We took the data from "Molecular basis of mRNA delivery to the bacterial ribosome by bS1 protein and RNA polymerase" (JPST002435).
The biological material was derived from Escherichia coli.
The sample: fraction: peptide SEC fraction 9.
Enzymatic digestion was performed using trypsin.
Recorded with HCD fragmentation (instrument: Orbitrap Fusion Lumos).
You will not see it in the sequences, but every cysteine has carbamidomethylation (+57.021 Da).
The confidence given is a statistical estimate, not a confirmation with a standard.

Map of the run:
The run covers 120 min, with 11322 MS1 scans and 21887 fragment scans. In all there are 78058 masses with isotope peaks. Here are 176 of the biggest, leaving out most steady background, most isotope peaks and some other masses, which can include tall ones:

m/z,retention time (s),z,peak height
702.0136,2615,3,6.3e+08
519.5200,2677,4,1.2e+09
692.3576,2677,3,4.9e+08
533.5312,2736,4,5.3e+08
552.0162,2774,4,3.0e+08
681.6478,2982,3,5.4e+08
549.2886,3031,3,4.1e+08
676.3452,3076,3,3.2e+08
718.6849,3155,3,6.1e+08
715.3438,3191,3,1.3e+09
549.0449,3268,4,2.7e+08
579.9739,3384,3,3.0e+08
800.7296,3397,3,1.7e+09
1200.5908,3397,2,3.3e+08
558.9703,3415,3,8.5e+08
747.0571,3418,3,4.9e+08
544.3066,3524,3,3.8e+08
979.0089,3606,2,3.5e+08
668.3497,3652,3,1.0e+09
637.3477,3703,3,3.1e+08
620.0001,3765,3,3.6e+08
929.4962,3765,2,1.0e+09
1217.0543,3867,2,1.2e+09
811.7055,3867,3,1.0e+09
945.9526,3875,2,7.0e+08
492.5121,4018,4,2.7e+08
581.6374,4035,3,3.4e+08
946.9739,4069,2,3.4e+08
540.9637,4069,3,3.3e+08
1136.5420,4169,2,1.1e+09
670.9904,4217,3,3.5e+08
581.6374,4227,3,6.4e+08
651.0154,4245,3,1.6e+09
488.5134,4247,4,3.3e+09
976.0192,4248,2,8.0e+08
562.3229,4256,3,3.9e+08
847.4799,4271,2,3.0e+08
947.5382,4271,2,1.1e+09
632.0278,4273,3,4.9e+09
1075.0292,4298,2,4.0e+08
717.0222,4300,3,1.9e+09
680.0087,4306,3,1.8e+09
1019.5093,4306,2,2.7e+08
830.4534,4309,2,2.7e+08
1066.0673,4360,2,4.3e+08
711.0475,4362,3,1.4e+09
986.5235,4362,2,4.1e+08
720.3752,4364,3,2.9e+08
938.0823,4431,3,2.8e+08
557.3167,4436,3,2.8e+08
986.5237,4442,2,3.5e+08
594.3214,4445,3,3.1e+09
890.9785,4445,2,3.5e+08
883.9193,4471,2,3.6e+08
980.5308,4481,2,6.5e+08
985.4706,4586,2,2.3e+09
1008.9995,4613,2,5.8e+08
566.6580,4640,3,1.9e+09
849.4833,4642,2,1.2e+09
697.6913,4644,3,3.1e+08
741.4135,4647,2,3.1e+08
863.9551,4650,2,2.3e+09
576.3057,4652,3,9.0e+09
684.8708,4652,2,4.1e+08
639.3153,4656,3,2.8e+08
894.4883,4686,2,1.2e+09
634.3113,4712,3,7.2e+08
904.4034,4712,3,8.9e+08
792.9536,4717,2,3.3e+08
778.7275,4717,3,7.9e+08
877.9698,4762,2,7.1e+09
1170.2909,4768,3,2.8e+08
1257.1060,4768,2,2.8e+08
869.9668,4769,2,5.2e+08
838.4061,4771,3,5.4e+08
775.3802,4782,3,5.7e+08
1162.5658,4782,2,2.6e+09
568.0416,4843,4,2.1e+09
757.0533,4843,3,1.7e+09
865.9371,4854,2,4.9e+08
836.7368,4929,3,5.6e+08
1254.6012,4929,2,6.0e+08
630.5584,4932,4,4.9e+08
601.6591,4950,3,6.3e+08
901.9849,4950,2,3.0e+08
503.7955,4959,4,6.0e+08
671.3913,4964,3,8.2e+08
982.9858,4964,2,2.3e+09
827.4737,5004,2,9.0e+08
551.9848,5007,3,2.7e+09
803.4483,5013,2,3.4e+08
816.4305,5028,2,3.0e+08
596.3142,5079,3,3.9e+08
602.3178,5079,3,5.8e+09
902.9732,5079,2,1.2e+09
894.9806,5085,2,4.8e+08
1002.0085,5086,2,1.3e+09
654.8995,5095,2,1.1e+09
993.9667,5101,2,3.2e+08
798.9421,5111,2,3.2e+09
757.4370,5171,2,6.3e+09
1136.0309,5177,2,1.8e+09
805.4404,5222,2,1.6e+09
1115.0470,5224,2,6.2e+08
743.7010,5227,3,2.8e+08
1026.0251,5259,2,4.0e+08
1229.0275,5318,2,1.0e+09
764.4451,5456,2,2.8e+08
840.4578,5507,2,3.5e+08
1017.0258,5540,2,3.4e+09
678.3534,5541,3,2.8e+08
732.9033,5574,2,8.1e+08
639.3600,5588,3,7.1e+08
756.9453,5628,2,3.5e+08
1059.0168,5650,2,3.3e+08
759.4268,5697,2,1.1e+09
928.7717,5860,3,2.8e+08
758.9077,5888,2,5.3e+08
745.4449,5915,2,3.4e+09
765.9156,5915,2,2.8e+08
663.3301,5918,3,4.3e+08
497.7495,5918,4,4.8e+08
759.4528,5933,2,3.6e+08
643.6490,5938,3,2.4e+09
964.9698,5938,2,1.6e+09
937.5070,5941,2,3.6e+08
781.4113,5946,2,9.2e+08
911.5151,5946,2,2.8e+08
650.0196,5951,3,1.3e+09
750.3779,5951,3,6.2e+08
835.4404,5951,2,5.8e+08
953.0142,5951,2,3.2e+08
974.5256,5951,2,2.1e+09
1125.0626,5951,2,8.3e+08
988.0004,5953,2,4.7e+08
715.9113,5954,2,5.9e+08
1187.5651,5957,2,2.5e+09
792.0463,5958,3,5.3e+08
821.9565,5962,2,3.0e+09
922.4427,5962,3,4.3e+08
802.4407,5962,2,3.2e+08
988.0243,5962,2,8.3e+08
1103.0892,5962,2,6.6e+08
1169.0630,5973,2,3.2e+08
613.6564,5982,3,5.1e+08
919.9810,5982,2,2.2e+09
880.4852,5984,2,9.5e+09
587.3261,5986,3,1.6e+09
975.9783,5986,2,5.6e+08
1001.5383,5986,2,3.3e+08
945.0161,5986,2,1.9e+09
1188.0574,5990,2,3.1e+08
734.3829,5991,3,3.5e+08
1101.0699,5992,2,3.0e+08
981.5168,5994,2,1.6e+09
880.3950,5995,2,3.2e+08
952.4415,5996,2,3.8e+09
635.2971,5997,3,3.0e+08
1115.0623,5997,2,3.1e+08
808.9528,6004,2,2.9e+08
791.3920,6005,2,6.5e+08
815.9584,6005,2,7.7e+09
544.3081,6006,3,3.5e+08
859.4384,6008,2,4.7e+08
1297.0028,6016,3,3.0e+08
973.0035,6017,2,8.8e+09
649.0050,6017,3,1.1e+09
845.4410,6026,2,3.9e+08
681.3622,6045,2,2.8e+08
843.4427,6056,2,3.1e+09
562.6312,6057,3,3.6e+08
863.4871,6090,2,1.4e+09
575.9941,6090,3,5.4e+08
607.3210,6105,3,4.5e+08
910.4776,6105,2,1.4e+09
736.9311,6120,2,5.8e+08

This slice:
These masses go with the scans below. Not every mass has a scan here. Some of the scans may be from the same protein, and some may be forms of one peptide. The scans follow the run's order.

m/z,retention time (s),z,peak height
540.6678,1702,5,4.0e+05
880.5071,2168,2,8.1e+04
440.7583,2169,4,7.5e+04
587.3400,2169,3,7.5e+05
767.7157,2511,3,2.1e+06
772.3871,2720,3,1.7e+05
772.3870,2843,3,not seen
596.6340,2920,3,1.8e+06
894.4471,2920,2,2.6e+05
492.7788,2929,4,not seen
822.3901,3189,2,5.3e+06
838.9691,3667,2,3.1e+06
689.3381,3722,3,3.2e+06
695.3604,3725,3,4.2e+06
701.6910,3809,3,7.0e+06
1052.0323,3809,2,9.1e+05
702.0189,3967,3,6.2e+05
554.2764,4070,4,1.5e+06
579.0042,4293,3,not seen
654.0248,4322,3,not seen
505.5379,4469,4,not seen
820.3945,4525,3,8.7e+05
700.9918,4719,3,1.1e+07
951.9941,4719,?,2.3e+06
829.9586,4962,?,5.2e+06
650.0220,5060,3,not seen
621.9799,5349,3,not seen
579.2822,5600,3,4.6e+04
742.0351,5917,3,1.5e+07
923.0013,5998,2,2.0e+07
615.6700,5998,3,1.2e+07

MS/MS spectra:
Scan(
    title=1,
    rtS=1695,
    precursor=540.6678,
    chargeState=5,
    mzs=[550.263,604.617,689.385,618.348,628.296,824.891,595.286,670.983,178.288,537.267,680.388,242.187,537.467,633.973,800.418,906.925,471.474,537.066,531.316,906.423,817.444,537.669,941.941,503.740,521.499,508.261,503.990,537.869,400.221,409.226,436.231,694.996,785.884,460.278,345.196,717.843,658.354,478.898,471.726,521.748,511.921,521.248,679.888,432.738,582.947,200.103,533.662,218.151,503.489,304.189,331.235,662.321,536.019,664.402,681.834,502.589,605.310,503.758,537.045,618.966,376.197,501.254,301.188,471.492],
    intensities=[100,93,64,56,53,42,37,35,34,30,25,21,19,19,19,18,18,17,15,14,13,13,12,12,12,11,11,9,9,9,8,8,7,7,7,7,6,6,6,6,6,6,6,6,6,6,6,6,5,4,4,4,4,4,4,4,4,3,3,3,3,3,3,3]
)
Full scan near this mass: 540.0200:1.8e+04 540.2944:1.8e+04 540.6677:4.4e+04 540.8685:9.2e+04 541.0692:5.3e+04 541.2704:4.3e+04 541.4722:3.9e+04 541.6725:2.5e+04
Top candidate: RKAEEHISSSHGDVDYAQASAELAK 0.99
Ion assignments: 200.103 AQ internal; 218.151 y2; 331.235 y3; 345.196 y7++; 376.197 b6++; 400.221 y8-H2O++; 409.226 y8++; 432.738 b7++; 436.231 y9-NH3++; 460.278 y4; 478.898 b13+++; 511.921 b14+++; 531.316 y5; 537.066 prec-H2O^5; 537.267 prec-NH3^5; 537.467 prec-NH3^5 iso1; 537.669 prec-NH3^5 iso2; 537.869 prec-NH3^5 iso3; 550.263 b15+++; 604.617 b16+++; 618.348 y6; 628.296 b17+++; 670.983 b18+++; 681.834 y13-H2O++; 689.385 y7; 717.843 b13++; 800.418 y8-NH3; 817.444 y8; 824.891 b15++; 906.423 b16++; 906.925 b16++ iso1; 941.941 b17++

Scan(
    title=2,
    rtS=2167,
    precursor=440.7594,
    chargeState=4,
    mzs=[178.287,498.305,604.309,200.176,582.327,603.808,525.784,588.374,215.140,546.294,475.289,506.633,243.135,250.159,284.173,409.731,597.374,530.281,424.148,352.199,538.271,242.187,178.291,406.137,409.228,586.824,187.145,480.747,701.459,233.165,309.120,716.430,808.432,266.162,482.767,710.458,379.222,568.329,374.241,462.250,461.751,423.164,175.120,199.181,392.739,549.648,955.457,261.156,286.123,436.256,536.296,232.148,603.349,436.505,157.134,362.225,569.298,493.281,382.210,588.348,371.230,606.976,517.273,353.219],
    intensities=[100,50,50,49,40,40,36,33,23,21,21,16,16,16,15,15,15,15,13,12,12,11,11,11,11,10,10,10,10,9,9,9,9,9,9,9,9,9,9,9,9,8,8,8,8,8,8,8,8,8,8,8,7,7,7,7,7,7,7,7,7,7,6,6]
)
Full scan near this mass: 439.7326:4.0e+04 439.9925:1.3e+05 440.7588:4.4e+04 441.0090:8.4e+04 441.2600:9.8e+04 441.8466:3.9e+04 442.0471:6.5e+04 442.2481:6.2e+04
Top candidate: LESDKHLVQIVTIHK 0.99
Ion assignments: 215.140 a2; 243.135 b2; 266.162 y2-H2O; 284.173 y2; 352.199 TIH internal; 436.256 prec-H2O++++; 436.505 prec-NH3++++; 461.751 b8++; 462.250 b8++ iso1; 498.305 y4; 506.633 y13+++; 517.273 b9-NH3++; 525.784 b9++; 549.648 y14+++; 582.327 b10++; 597.374 y5; 710.458 y6

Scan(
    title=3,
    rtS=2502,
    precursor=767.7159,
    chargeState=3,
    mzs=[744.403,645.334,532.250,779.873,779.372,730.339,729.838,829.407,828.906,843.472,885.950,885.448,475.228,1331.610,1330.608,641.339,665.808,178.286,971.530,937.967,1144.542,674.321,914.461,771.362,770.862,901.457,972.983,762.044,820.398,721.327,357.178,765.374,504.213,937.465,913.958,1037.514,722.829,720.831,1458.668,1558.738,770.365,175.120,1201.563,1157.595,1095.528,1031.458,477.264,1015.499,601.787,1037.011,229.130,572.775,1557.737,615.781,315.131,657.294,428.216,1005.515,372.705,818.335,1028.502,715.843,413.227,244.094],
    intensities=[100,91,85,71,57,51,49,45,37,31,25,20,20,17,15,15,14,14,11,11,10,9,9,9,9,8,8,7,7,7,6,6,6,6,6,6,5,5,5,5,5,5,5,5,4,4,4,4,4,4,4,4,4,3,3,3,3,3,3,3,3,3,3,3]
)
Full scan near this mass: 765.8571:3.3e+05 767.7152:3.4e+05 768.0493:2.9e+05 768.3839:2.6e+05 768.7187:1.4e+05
Top candidate: LDQAGRPYNEGEQVVIGGNER 0.99
Ion assignments: 175.120 y1; 244.094 DQ internal; 315.131 DQA internal; 357.178 b3; 372.705 y7++; 413.227 QAGR internal; 428.216 b4; 475.228 y4; 477.264 y9-H2O++; 504.213 PYNE internal; 532.250 y5; 572.775 b10++; 641.339 b6; 645.334 y6; 657.294 b12-NH3++; 665.808 b12++; 720.831 b13-H2O++; 721.327 b13-NH3++; 729.838 b13++; 730.339 b13++ iso1; 744.403 y7; 762.044 prec-NH3+++; 770.365 b14-H2O++; 770.862 b14-NH3++; 771.362 b14-NH3++ iso1; 779.372 b14++; 779.873 b14++ iso1; 820.398 b15-NH3++; 828.906 b15++; 829.407 b15++ iso1; 843.472 y8; 885.448 b16++; 885.950 b16++ iso1; 901.457 b8; 913.958 b17++; 914.461 b17++ iso1; 937.465 y17++; 937.967 y17++ iso1; 971.530 y9; 972.983 y18++; 1015.499 b9; 1028.502 y19-NH3++; 1037.011 y19++; 1037.514 y19++ iso1; 1144.542 b10; 1157.595 y11; 1201.563 b11; 1330.608 b12; 1331.610 b12 iso1; 1458.668 b13; 1557.737 b14; 1558.738 b14 iso1

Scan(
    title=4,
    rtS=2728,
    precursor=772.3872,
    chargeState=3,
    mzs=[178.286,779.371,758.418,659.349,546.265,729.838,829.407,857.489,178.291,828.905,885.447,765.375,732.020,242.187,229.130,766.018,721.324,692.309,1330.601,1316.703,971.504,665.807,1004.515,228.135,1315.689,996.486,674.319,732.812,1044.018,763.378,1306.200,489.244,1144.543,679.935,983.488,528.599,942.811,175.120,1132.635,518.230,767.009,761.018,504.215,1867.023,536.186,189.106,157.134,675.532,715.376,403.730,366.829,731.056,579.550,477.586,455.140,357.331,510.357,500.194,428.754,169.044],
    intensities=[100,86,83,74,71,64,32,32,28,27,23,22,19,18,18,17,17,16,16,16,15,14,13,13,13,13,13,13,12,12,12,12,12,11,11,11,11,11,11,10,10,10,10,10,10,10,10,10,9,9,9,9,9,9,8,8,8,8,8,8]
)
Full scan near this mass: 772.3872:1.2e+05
Top candidate: LDQAGRPYNEGEQVVIGGNE(me)R 0.40; alternatively something else 0.60
Ion assignments: 175.120 y1; 228.135 QV internal; 489.244 y4; 504.215 PYNE internal; 546.265 y5; 659.349 y6; 665.807 b12++; 721.324 b13-NH3++; 729.838 b13++; 758.418 y7; 779.371 b14++; 828.905 b15++; 829.407 b15++ iso1; 857.489 y8; 885.447 b16++; 1044.018 y19++; 1144.543 b10; 1330.601 b12

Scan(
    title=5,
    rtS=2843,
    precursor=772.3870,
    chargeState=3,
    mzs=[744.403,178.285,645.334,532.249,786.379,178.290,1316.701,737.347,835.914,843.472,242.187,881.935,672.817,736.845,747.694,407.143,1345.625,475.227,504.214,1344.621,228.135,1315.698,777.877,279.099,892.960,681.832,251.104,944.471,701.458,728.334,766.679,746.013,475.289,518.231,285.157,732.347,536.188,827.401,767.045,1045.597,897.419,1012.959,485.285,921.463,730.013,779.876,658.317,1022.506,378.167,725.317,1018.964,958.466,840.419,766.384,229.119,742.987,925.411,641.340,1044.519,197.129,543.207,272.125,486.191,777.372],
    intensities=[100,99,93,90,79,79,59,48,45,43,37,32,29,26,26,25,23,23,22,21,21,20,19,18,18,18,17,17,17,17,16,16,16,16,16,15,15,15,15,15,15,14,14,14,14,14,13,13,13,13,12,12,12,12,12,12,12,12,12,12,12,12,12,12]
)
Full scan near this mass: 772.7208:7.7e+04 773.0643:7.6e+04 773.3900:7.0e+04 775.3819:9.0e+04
Top candidate: LDQAGRPYNE(me)GEQVVIGGNER 0.20; alternatively LDQAGRPYNEGE(me)QVVIGGNER 0.20; alternatively something else 0.60
Too few site-determining ions to place the modification firmly.
Ion assignments for the first candidate: 228.135 QV internal; 229.119 b2; 475.227 y4; 518.231 PYNE(me) internal; 532.249 y5; 641.340 b6; 645.334 y6; 672.817 b12++; 728.334 b13-NH3++; 736.845 b13++; 744.403 y7; 766.384 prec-H2O+++; 777.372 b14-H2O++; 777.877 b14-H2O++ iso1; 786.379 b14++; 827.401 b15-NH3++; 835.914 b15++; 843.472 y8; 944.471 y17++; 1344.621 b12; 1345.625 b12 iso1

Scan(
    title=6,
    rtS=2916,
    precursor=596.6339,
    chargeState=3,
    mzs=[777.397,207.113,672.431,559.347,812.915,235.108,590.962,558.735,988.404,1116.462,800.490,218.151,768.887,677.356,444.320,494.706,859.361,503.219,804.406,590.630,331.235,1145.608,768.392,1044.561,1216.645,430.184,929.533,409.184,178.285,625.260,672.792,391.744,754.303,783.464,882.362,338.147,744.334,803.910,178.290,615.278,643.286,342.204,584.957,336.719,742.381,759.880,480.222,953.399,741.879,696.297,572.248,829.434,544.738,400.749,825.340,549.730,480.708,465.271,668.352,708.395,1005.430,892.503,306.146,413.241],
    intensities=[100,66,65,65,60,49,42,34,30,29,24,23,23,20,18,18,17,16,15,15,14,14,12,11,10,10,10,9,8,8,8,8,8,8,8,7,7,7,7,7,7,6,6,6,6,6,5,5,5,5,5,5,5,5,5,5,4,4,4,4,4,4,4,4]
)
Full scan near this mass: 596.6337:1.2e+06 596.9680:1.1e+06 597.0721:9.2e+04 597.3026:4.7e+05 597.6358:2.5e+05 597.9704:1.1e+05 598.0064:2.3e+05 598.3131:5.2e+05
Top candidate: YAAEHATDEQIDLLAK 0.99
Ion assignments: 207.113 a2; 218.151 y2; 235.108 b2; 306.146 b3; 331.235 y3; 336.719 y6++; 338.147 AEH internal; 342.204 IDL internal; 391.744 y7-H2O++; 400.749 y7++; 409.184 AAEH internal; 413.241 DLLA internal; 430.184 b8++; 444.320 y4; 465.271 y8++; 494.706 b9++; 549.730 b10-H2O++; 558.735 b10++; 559.347 y5; 572.248 b5; 590.630 prec-H2O+++; 590.962 prec-NH3+++; 615.278 b11++; 643.286 b6; 668.352 y12-H2O++; 672.431 y6; 672.792 b12++; 677.356 y12++; 741.879 y13++; 742.381 y13++ iso1; 744.334 b7; 768.392 y14-H2O++; 768.887 y14-NH3++; 777.397 y14++; 783.464 y7-NH3; 800.490 y7; 803.910 y15-H2O++; 804.406 y15-NH3++; 812.915 y15++; 859.361 b8; 929.533 y8; 988.404 b9; 1044.561 y9; 1116.462 b10; 1145.608 y10; 1216.645 y11

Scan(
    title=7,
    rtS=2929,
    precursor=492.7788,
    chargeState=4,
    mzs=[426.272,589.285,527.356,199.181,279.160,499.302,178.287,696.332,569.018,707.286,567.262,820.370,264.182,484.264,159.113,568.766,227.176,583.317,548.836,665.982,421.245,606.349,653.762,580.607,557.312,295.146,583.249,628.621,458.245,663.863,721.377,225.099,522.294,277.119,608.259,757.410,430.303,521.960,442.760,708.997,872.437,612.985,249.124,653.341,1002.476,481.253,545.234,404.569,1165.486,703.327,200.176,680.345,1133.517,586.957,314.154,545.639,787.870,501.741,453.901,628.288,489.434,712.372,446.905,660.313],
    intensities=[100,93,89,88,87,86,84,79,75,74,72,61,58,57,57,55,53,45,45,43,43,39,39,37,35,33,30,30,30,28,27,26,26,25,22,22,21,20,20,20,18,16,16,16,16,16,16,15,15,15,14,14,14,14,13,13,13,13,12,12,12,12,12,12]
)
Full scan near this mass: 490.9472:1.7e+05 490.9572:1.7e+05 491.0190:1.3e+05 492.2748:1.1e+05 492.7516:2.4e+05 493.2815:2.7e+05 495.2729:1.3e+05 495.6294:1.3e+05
Top candidate: SHKPAHLLLVDDDPGLLK 0.90
Ion assignments: 225.099 b2; 264.182 y5++; 404.569 b11+++; 430.303 y4; 442.760 b8++; 481.253 b13+++; 499.302 b9++; 527.356 y5; 548.836 b10++; 606.349 b11++; 663.863 b12++; 712.372 b13-H2O++; 721.377 b13++; 757.410 y7; 872.437 y8

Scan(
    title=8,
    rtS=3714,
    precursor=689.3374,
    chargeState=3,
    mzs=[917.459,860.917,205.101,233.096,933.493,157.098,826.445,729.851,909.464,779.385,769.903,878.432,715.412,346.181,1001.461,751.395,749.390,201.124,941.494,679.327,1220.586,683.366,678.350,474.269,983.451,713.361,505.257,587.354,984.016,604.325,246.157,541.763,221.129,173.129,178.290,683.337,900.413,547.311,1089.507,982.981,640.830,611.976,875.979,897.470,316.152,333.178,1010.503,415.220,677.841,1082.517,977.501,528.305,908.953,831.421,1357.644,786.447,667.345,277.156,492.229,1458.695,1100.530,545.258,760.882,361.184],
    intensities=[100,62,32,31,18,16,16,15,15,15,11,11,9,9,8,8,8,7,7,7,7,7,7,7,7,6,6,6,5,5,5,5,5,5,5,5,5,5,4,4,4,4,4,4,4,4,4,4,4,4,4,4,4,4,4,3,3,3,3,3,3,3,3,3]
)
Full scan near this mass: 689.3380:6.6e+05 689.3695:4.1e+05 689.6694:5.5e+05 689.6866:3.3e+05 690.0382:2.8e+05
Top candidate: TMIYVTHDQVEAMTLADK 0.99
Ion assignments: 173.129 VT-CO internal; 201.124 VT internal; 205.101 a2; 233.096 b2; 277.156 IY internal; 316.152 y3-NH3; 333.178 y3; 346.181 b3; 545.258 b9++; 547.311 y5; 611.976 y16+++; 678.350 y6; 679.327 y12++; 683.337 prec-H2O+++; 729.851 y13++; 749.390 y7; 779.385 y14++; 860.917 y15++; 878.432 y8; 908.953 y16-NH3++; 917.459 y16++; 977.501 y9; 982.981 y17++; 1089.507 b9; 1220.586 y11; 1357.644 y12; 1458.695 y13

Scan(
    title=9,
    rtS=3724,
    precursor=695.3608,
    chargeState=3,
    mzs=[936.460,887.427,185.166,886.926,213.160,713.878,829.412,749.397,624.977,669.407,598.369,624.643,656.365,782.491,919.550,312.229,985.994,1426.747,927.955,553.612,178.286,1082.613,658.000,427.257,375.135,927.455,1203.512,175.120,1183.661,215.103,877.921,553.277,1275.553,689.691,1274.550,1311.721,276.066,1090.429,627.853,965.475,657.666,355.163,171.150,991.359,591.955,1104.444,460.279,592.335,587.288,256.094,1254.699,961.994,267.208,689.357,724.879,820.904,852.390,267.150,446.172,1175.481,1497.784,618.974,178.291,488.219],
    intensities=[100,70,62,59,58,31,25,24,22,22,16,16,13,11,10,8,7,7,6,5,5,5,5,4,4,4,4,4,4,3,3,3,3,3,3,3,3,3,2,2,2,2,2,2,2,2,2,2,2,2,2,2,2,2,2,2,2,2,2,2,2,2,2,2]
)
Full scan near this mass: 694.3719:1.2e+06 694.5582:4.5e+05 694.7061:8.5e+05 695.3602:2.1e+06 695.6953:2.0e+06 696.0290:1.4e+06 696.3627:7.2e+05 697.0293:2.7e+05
Top candidate: IVVDCAN(deam)GATYHIAPNVLR 0.99
Ion assignments: 175.120 y1; 185.166 a2; 213.160 b2; 215.103 VD internal; 276.066 DC internal; 312.229 b3; 375.135 VDC internal; 427.257 b4; 446.172 VDCA internal; 460.279 y8++; 587.288 b5; 592.335 y10++; 598.369 y5; 624.643 y17+++; 624.977 y17+++ iso1; 627.853 y11++; 656.365 y12++; 657.666 y18+++; 658.000 y18+++ iso1; 669.407 y6; 689.357 prec-H2O+++; 689.691 prec-NH3+++; 713.878 y13++; 749.397 y14++; 782.491 y7; 820.904 y15-NH3++; 829.412 y15++; 877.921 y16-H2O++; 886.926 y16++; 887.427 y16++ iso1; 919.550 y8; 927.455 y17-H2O++; 927.955 y17-NH3++; 936.460 y17++; 985.994 y18++; 1082.613 y9; 1183.661 y10; 1254.699 y11; 1311.721 y12; 1426.747 y13; 1497.784 y14

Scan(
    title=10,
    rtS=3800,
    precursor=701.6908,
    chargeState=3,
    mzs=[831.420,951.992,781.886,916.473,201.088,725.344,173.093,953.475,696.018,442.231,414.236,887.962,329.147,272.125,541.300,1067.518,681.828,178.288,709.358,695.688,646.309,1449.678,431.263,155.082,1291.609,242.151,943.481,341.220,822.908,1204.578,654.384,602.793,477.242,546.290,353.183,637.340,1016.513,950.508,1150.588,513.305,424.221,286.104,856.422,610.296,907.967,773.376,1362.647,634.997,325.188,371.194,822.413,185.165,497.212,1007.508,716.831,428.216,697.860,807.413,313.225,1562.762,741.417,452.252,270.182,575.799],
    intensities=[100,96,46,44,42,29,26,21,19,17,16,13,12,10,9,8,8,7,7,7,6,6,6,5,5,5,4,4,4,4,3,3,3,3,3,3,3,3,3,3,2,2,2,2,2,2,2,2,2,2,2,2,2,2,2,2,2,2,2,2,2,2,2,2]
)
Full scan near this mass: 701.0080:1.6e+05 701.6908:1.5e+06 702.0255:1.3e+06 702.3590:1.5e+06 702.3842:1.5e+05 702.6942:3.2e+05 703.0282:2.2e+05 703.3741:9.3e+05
Top candidate: AEAGIVISASHNPFYDNGIK 0.99
Ion assignments: 173.093 a2; 201.088 b2; 242.151 AGI internal; 270.182 GIV internal; 272.125 b3; 329.147 b4; 341.220 AGIV internal; 371.194 EAGI internal; 414.236 y4-NH3; 424.221 b5-H2O; 431.263 y4; 442.231 b5; 477.242 y8++; 513.305 a6; 541.300 b6; 546.290 y5; 575.799 b12++; 602.793 y10++; 634.997 y18+++; 646.309 y11++; 654.384 b7; 681.828 y12++; 695.688 prec-H2O+++; 696.018 prec-NH3+++; 697.860 b14++; 709.358 y6; 716.831 y13-NH3++; 725.344 y13++; 741.417 b8; 773.376 y14-NH3++; 781.886 y14++; 822.413 y15-H2O++; 822.908 y15-NH3++; 831.420 y15++; 856.422 y7; 887.962 y16++; 907.967 y17-NH3++; 916.473 y17++; 943.481 y18-NH3++; 951.992 y18++; 953.475 y8; 1007.508 y19-H2O++; 1016.513 y19++; 1067.518 y9; 1150.588 b12; 1204.578 y10; 1291.609 y11; 1362.647 y12; 1449.678 y13; 1562.762 y14

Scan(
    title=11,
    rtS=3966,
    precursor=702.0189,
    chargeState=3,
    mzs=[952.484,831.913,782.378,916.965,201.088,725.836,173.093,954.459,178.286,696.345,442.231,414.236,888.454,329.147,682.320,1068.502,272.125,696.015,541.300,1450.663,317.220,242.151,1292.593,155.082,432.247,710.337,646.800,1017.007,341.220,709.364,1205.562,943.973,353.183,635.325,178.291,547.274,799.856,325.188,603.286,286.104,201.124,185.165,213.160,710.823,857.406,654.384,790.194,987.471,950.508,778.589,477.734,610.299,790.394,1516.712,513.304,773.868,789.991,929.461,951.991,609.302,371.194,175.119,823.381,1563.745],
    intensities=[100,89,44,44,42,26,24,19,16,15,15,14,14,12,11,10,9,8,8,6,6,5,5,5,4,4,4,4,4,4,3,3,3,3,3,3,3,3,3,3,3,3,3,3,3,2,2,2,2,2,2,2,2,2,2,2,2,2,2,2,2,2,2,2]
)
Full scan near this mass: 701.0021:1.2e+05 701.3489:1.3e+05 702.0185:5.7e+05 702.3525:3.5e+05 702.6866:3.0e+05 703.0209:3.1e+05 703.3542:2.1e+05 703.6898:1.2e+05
Against scan 10, this peptide measures about 0.98 Da heavier. Recurring here: scan 10's b2, b3, b4, b5, b6 and b7. Moved by the same mass: scan 10's y4 to 432.247, y5 to 547.274, y6 to 710.337, y7 to 857.406, y8 to 954.459.
Top candidate: AEAGIVISASHNPFYDN(deam)GIK 0.99
Ion assignments: 173.093 a2; 185.165 IV-CO internal; 201.088 b2; 201.124 IS internal; 213.160 IV internal; 242.151 AGI internal; 272.125 b3; 317.220 y3; 329.147 b4; 341.220 AGIV internal; 371.194 EAGI internal; 414.236 y4-H2O; 432.247 y4; 442.231 b5; 477.734 y8++; 513.304 a6; 541.300 b6; 547.274 y5; 603.286 y10++; 635.325 y18+++; 646.800 y11++; 654.384 b7; 682.320 y12++; 696.015 prec-H2O+++; 696.345 prec-NH3+++; 710.337 y6; 725.836 y13++; 773.868 y14-NH3++; 782.378 y14++; 831.913 y15++; 857.406 y7; 888.454 y16++; 916.965 y17++; 943.973 y18-NH3++; 952.484 y18++; 954.459 y8; 1017.007 y19++; 1068.502 y9; 1205.562 y10; 1292.593 y11; 1450.663 y13; 1563.745 y14

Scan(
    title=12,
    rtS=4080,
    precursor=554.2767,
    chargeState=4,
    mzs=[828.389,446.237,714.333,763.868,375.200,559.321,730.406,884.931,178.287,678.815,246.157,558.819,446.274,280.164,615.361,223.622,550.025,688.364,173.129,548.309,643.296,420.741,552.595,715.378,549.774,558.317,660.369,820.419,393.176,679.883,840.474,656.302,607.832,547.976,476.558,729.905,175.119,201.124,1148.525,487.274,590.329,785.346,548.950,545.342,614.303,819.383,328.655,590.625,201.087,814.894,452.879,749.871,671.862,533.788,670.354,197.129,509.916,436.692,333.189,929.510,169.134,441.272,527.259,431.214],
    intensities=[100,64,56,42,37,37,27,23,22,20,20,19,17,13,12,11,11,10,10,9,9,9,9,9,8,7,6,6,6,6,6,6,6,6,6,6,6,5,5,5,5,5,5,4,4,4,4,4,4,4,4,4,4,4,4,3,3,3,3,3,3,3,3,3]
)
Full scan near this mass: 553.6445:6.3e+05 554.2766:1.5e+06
Top candidate: TGRPDEESYLHAAVELAEAR 0.99
Ion assignments: 175.119 y1; 201.087 AE internal; 223.622 y4++; 246.157 y2; 280.164 y5++; 328.655 b6++; 375.200 y3; 393.176 b7++; 436.692 b8++; 446.237 y4; 452.879 b12+++; 476.558 b13+++; 527.259 b5; 533.788 y10++; 549.774 prec-H2O++++; 550.025 prec-NH3++++; 552.595 b15+++; 559.321 y5; 590.329 y11++; 643.296 b11++; 656.302 b6; 670.354 y6-H2O; 671.862 y12++; 678.815 b12++; 688.364 y6; 714.333 b13++; 715.378 y13++; 763.868 b14++; 785.346 b7; 819.383 b15-H2O++; 828.389 b15++; 884.931 b16++; 929.510 y9; 1148.525 b10

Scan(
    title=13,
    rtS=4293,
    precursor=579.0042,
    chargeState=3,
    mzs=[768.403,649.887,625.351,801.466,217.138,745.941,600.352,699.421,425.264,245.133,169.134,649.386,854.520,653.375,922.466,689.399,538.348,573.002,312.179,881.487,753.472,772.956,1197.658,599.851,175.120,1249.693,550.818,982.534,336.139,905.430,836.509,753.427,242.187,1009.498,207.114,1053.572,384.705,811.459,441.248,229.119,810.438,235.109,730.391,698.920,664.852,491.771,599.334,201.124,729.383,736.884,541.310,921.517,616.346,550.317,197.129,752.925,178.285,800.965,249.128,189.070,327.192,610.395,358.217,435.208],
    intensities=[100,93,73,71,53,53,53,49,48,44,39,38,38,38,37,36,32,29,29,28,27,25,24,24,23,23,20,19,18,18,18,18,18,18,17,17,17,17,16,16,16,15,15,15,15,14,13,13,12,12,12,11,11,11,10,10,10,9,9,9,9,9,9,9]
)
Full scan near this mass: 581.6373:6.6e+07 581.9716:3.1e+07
Top candidate: LMIKPVATLDDILHR 0.99
Ion assignments: 169.134 PV-CO internal; 175.120 y1; 197.129 PV internal; 201.124 LD-CO internal; 217.138 a2; 229.119 LD internal; 242.187 IK internal; 245.133 b2; 312.179 y2; 327.192 y5++; 358.217 b3; 384.705 y6++; 425.264 y3; 441.248 y7++; 491.771 y8++; 538.348 y4; 541.310 y14+++; 573.002 prec-H2O+++; 599.334 b11++; 616.346 y11-H2O++; 625.351 y11++; 653.375 y5; 689.399 y12++; 745.941 y13++; 753.472 b7; 768.403 y6; 811.459 y14++; 836.509 b8-H2O; 854.520 b8; 881.487 y7; 982.534 y8; 1053.572 y9; 1197.658 b11; 1249.693 y11

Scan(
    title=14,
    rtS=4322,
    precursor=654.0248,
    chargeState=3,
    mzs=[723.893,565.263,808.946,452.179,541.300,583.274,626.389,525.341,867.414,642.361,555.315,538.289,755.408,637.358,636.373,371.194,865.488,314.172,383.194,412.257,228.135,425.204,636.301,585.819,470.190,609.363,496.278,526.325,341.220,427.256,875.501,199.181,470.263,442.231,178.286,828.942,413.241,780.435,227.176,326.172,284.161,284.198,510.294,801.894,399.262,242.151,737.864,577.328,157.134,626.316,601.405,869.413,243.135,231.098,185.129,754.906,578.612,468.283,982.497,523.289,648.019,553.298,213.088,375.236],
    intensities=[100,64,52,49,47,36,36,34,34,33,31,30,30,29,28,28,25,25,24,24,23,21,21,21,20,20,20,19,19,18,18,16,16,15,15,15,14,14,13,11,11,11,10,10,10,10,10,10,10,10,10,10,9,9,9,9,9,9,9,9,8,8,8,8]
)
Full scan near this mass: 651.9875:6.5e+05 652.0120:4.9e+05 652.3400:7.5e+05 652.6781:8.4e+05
Top candidate: ETLGLYLTGHPINQYLK 0.90
Ion assignments: 213.088 b2-H2O; 231.098 b2; 284.198 LGL internal; 326.172 b3-H2O; 383.194 b4-H2O; 496.278 b5-H2O; 577.328 y15+++; 585.819 y10++; 642.361 y11++; 648.019 prec-H2O+++; 723.893 y12++; 780.435 y13++; 808.946 y14++; 865.488 y15++; 875.501 y7

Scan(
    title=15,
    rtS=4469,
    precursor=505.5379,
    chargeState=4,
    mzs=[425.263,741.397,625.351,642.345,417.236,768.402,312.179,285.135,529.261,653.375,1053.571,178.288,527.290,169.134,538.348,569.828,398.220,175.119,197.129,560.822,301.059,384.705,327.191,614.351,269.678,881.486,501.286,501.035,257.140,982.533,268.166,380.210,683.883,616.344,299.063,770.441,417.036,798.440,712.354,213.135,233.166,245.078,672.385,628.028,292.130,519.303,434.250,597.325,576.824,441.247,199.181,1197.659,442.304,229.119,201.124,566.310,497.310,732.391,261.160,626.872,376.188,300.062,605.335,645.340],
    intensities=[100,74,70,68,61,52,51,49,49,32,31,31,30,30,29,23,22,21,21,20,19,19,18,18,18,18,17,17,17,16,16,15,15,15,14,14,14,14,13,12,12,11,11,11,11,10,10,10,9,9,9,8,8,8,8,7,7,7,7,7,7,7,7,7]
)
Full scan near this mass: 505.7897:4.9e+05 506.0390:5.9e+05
Compared with scan 13, the neutral mass is about 284.13 Da heavier. The peaks in common include scan 13's y5++, y6, y6++, y7, y7++, y8, y9 and y11++. Moved by the same mass, divided by the ion's charge: scan 13's b2 to 529.261 (b4 here), b3 to 642.345 (b5 here), b11++ to 741.397 (b13++ here).
Top candidate: HFLMIKPVATLDDILHR 0.99
Ion assignments: 169.134 PV-CO internal; 175.119 y1; 197.129 PV internal; 201.124 LD-CO internal; 213.135 y3++; 229.119 LD internal; 233.166 FL-CO internal; 257.140 a2; 261.160 FL internal; 268.166 PVA internal; 269.678 y4++; 285.135 b2; 312.179 y2; 327.191 y5++; 376.188 y6-NH3++; 380.210 b3-H2O; 384.705 y6++; 398.220 b3; 417.236 y11+++; 425.263 y3; 434.250 b7++; 441.247 y7++; 501.035 prec-H2O++++; 501.286 prec-NH3++++; 519.303 b9++; 527.290 y9++; 529.261 b4; 538.348 y4; 560.822 b10-H2O++; 569.828 b10++; 576.824 y10++; 597.325 PVATLD internal; 614.351 a5; 616.344 y11-H2O++; 625.351 y11++; 628.028 y16+++; 642.345 b5; 653.375 y5; 683.883 b12++; 732.391 b13-H2O++; 741.397 b13++; 768.402 y6; 770.441 b6; 881.486 y7; 982.533 y8; 1053.571 y9

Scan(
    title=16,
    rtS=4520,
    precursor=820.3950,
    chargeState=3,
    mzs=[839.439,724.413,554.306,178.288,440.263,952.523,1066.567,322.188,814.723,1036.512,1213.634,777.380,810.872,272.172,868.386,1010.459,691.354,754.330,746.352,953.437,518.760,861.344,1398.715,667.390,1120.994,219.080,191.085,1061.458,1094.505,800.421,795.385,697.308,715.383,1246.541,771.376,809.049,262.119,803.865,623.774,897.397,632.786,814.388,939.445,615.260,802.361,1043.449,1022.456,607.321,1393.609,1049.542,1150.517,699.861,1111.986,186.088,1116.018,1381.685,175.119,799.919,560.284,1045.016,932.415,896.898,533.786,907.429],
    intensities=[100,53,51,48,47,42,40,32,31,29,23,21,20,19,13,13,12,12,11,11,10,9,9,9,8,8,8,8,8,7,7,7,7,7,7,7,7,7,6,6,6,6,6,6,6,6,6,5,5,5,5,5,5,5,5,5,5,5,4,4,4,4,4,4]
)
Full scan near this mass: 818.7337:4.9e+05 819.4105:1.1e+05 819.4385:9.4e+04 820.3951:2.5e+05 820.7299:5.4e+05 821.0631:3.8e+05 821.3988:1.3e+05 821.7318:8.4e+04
Top candidate: TRFPVAMIDEFQDTDPQQYR picked at isotope +2 0.80; alternatively something else 0.20
Ion assignments: 175.119 y1; 691.354 y5; 907.429 y7; 1022.456 y8; 1150.517 y9

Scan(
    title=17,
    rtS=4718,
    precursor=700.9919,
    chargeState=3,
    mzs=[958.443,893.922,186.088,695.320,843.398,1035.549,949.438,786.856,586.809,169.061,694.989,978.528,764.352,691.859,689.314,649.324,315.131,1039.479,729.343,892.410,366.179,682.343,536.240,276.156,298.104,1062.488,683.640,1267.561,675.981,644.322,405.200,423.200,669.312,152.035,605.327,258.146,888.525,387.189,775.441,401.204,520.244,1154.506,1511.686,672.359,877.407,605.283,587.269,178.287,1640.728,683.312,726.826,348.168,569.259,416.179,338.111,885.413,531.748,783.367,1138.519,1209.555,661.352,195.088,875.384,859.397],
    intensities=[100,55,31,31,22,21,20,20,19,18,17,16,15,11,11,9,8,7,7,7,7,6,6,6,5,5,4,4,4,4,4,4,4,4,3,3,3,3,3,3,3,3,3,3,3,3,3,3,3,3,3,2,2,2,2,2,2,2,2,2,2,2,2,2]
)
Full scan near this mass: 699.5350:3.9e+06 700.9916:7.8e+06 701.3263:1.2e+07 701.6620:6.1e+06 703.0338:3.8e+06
Top candidate: GQETLDRFDFQDLMEEK 0.99
Ion assignments: 169.061 b2-NH3; 186.088 b2; 258.146 y2-H2O; 276.156 y2; 298.104 b3-NH3; 315.131 b3; 387.189 y3-H2O; 405.200 y3; 416.179 b4; 520.244 y8++; 531.748 b9++; 536.240 y4; 605.283 b10++; 649.324 y5; 669.312 b11++; 694.989 prec-H2O+++; 695.320 prec-NH3+++; 726.826 b12++; 729.343 y11++; 764.352 y6; 783.367 b13++; 786.856 y12++; 843.398 y13++; 875.384 y7-NH3; 885.413 y14-NH3++; 892.410 y7; 893.922 y14++; 949.438 y15-H2O++; 958.443 y15++; 1039.479 y8; 1062.488 b9; 1154.506 y9; 1209.555 b10

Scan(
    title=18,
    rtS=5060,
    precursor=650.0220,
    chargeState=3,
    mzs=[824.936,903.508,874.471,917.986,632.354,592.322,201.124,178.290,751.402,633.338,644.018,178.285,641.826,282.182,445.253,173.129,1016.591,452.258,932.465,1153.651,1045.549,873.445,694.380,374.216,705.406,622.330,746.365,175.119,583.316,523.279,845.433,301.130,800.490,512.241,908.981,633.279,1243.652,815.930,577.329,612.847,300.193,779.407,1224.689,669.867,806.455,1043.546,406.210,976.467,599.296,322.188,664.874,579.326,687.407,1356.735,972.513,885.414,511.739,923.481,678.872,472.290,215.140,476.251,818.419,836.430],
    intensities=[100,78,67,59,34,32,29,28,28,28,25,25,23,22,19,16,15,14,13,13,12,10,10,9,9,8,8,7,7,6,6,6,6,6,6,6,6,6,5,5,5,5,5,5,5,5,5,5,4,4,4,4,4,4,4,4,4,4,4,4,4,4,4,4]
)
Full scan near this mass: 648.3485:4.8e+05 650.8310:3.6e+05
Top candidate: LSVFNYAHLPTIFAAQR 0.99
Ion assignments: 173.129 a2; 175.119 y1; 201.124 b2; 215.140 TI internal; 282.182 b3-H2O; 300.193 b3; 322.188 AHL internal; 374.216 y3; 445.253 y4; 452.258 y8++; 523.279 b9++; 577.329 y10++; 583.316 y15+++; 592.322 y5; 612.847 y11++; 622.330 b11++; 644.018 prec-H2O+++; 669.867 b12-H2O++; 678.872 b12++; 694.380 y12++; 705.406 y6; 751.402 y13++; 779.407 b14-NH3++; 806.455 y7; 815.930 y14-H2O++; 824.936 y14++; 874.471 y15++; 903.508 y8; 908.981 y16-H2O++; 917.986 y16++; 932.465 b8; 1016.591 y9; 1045.549 b9; 1153.651 y10; 1224.689 y11; 1243.652 b11; 1356.735 b12

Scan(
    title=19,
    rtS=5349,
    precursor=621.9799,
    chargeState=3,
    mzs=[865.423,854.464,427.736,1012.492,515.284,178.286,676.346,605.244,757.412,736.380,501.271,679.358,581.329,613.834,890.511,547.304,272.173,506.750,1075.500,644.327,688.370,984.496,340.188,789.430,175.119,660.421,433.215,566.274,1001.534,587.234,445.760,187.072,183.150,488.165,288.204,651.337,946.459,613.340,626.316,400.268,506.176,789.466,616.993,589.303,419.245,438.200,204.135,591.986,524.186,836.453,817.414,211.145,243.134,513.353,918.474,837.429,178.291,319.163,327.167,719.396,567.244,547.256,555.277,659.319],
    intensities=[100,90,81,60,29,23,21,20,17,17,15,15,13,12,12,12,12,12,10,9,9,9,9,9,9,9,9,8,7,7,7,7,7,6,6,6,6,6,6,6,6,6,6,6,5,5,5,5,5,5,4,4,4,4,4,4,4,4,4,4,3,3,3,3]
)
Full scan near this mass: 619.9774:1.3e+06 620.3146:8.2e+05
Top candidate: KLSEMVEEELEQMIR 0.90
Ion assignments: 175.119 y1; 288.204 y2; 419.245 y3; 547.304 y4; 589.303 b5; 659.319 b11++; 676.346 y5; 688.370 b6; 789.430 y6; 817.414 b7; 918.474 y7; 946.459 b8; 1075.500 b9

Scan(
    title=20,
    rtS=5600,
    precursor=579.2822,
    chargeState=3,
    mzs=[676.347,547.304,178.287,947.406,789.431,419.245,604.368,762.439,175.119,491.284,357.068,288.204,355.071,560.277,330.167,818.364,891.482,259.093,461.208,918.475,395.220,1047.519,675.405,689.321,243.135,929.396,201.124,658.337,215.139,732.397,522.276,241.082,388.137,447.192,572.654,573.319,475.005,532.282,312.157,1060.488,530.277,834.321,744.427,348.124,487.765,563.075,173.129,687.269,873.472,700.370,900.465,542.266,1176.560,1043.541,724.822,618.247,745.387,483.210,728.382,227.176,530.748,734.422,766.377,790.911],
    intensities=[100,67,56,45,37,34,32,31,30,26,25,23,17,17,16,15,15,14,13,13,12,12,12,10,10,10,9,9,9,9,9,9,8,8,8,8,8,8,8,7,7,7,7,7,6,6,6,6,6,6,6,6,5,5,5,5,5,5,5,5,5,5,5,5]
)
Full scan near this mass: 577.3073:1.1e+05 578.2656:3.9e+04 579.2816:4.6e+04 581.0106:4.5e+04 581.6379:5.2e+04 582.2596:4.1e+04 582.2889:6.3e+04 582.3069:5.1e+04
Relative to scan 19, this peptide measures about 128.09 Da lighter. Recurring here: scan 19's y1, y2, y3, y4, y5, y6 and y7. Moved by the same mass: that scan's b5 to 461.208 (b4 here), b6 to 560.277 (b5 here), b7 to 689.321 (b6 here), b8 to 818.364 (b7 here), b9 to 947.406 (b8 here).
Top candidate: LSEMVEEELEQMIR 0.99
Ion assignments: 173.129 a2; 175.119 y1; 201.124 b2; 215.139 EL-CO internal; 241.082 EE-H2O internal; 243.135 EL internal; 259.093 EE internal; 288.204 y2; 312.157 b3-H2O; 330.167 b3; 348.124 SEM internal; 388.137 EEE internal; 395.220 y6++; 419.245 y3; 447.192 SEMV internal; 461.208 b4; 530.277 y4-NH3; 532.282 a5; 542.266 b5-H2O; 547.304 y4; 560.277 b5; 658.337 y5-H2O; 676.347 y5; 689.321 b6; 789.431 y6; 818.364 b7; 900.465 y7-H2O; 918.475 y7; 929.396 b8-H2O; 947.406 b8; 1047.519 y8; 1060.488 b9; 1176.560 y9

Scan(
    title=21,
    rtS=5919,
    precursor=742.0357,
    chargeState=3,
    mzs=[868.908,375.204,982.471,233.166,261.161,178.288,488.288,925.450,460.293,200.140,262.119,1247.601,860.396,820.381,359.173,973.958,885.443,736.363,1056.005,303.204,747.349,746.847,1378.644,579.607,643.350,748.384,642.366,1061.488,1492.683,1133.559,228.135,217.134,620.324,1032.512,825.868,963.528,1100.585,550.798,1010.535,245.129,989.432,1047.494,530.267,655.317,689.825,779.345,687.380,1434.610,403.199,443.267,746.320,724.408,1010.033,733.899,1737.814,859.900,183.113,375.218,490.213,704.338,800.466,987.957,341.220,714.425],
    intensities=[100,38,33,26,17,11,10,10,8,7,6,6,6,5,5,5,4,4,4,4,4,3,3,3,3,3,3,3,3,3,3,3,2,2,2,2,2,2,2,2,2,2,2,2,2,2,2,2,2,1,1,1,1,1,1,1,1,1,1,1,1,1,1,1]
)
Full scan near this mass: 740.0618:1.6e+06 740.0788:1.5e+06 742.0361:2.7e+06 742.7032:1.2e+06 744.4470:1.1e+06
Top candidate: LFNLPFNMNTFHQMWGVK 0.99
Ion assignments: 200.140 NL-CO internal; 217.134 PF-CO internal; 228.135 NL internal; 233.166 a2; 245.129 PF internal; 261.161 b2; 262.119 FN internal; 303.204 y3; 359.173 PFN internal; 375.204 b3; 460.293 a4; 488.288 b4; 490.213 PFNM internal; 620.324 y5; 655.317 y16+++; 689.825 y11++; 704.338 y17+++; 736.363 prec-NH3+++; 746.847 y12++; 747.349 y12++ iso1; 748.384 y6; 820.381 y13++; 859.900 b14-NH3++; 860.396 y14-NH3++; 868.908 y14++; 885.443 y7; 925.450 y15++; 973.958 y16-NH3++; 982.471 y16++; 1032.512 y8; 1047.494 y17-NH3++; 1056.005 y17++; 1133.559 y9; 1247.601 y10; 1378.644 y11; 1492.683 y12

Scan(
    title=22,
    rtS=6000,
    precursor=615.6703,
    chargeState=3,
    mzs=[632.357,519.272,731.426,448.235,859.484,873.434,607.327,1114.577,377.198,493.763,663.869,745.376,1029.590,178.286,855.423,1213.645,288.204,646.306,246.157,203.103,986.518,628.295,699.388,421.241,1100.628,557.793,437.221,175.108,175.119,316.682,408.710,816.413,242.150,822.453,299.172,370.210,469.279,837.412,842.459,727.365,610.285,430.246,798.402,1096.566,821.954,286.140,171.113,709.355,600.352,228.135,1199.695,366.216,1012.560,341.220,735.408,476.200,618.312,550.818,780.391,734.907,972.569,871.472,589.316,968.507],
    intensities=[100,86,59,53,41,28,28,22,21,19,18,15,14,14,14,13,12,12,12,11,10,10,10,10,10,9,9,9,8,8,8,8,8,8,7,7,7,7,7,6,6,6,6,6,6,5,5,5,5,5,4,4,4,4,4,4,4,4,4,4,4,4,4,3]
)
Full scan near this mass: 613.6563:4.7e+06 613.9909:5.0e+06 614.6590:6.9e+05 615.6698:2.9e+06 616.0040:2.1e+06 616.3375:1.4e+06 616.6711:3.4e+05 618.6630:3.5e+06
Top candidate: TTTGDGIVAGLQVLAAMAR 0.99
Ion assignments: 171.113 GI internal; 175.108 a2; 175.119 y1; 203.103 b2; 228.135 QV internal; 242.150 LQ internal; 246.157 y2; 286.140 b3-H2O; 299.172 GLQ internal; 316.682 y6++; 341.220 LQV internal; 366.216 y7++; 370.210 AGLQ internal; 377.198 y3; 430.246 y8++; 448.235 y4; 476.200 b5; 519.272 y5; 550.818 y11++; 600.352 y12++; 618.312 a7; 628.295 b7-H2O; 632.357 y6; 646.306 b7; 727.365 b8-H2O; 731.426 y7; 745.376 b8; 798.402 b9-H2O; 816.413 b9; 821.954 y17++; 822.453 y17++ iso1; 842.459 y8-NH3; 855.423 b10-H2O; 859.484 y8; 873.434 b10; 968.507 b11-H2O; 972.569 y9; 986.518 b11; 1012.560 y10-NH3; 1029.590 y10; 1096.566 b12-H2O; 1100.628 y11; 1114.577 b12; 1199.695 y12; 1213.645 b13

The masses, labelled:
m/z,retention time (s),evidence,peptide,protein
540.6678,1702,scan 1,RKAEEHISSSHGDVDYAQASAELAK,atpC
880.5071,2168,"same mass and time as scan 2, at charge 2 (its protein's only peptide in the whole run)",LESDKHLVQIVTIHK,recB (rests on one peptide)
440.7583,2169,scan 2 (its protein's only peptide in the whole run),LESDKHLVQIVTIHK,recB (rests on one peptide)
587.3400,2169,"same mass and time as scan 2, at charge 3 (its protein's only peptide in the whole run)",LESDKHLVQIVTIHK,recB (rests on one peptide)
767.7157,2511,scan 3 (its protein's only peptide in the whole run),LDQAGRPYNEGEQVVIGGNER,tdk (rests on one peptide)
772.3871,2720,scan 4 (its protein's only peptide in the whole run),LDQAGRPYNEGEQVVIGGNE(me)R (only a guess),"tdk, if the peptide is right (rests on one peptide)"
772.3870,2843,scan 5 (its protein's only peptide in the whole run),LDQAGRPYNE(me)GEQVVIGGNER (only a guess),"tdk, if the peptide is right (rests on one peptide)"
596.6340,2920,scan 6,YAAEHATDEQIDLLAK,nanR
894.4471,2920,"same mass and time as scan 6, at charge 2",YAAEHATDEQIDLLAK,nanR
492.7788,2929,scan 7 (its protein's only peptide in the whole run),SHKPAHLLLVDDDPGLLK,qseF (rests on one peptide)
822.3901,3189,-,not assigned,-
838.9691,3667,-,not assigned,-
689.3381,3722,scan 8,TMIYVTHDQVEAMTLADK,malK
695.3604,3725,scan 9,IVVDCAN(deam)GATYHIAPNVLR,glmM
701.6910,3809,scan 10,AEAGIVISASHNPFYDNGIK,glmM
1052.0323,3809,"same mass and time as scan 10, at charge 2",AEAGIVISASHNPFYDNGIK,glmM
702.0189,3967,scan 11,AEAGIVISASHNPFYDN(deam)GIK,glmM
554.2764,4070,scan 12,TGRPDEESYLHAAVELAEAR,dnaE
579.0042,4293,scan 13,LMIKPVATLDDILHR,fabY
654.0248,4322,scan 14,ETLGLYLTGHPINQYLK,dnaE
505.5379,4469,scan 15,HFLMIKPVATLDDILHR,fabY
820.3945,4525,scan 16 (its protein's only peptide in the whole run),TRFPVAMIDEFQDTDPQQYR picked at isotope +2 (uncertain),"recB, if the peptide is right (rests on one peptide)"
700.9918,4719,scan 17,GQETLDRFDFQDLMEEK,sufC
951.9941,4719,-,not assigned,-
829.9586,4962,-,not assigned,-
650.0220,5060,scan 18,LSVFNYAHLPTIFAAQR,hemN
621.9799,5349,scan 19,KLSEMVEEELEQMIR,nanR
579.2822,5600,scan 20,LSEMVEEELEQMIR,nanR
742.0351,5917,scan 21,LFNLPFNMNTFHQMWGVK,glf
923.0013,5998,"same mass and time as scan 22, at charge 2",TTTGDGIVAGLQVLAAMAR,glmM
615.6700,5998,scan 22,TTTGDGIVAGLQVLAAMAR,glmM

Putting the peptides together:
- Scans 6, 19 and 20: 3 peptides of HTH-type transcriptional repressor NanR (nanR, Q8X4W4). These scans cover residues 31-45 and 138-153 of its 263 residues.
- Scans 9, 10, 11 and 22: 3 peptides of Phosphoglucosamine mutase (glmM, Q8X9L2). These scans cover residues 93-112, 177-195 and 336-354 of its 445 residues.
- Scans 12 and 14: 2 peptides of DNA polymerase III subunit alpha (dnaE, Q8X8X5). These scans cover residues 173-192 and 955-971 of its 1160 residues.
- Scans 13 and 15: 2 peptides of Probable acyltransferase FabY (fabY, P0ADQ4). These scans cover residues 154-170 of its 329 residues.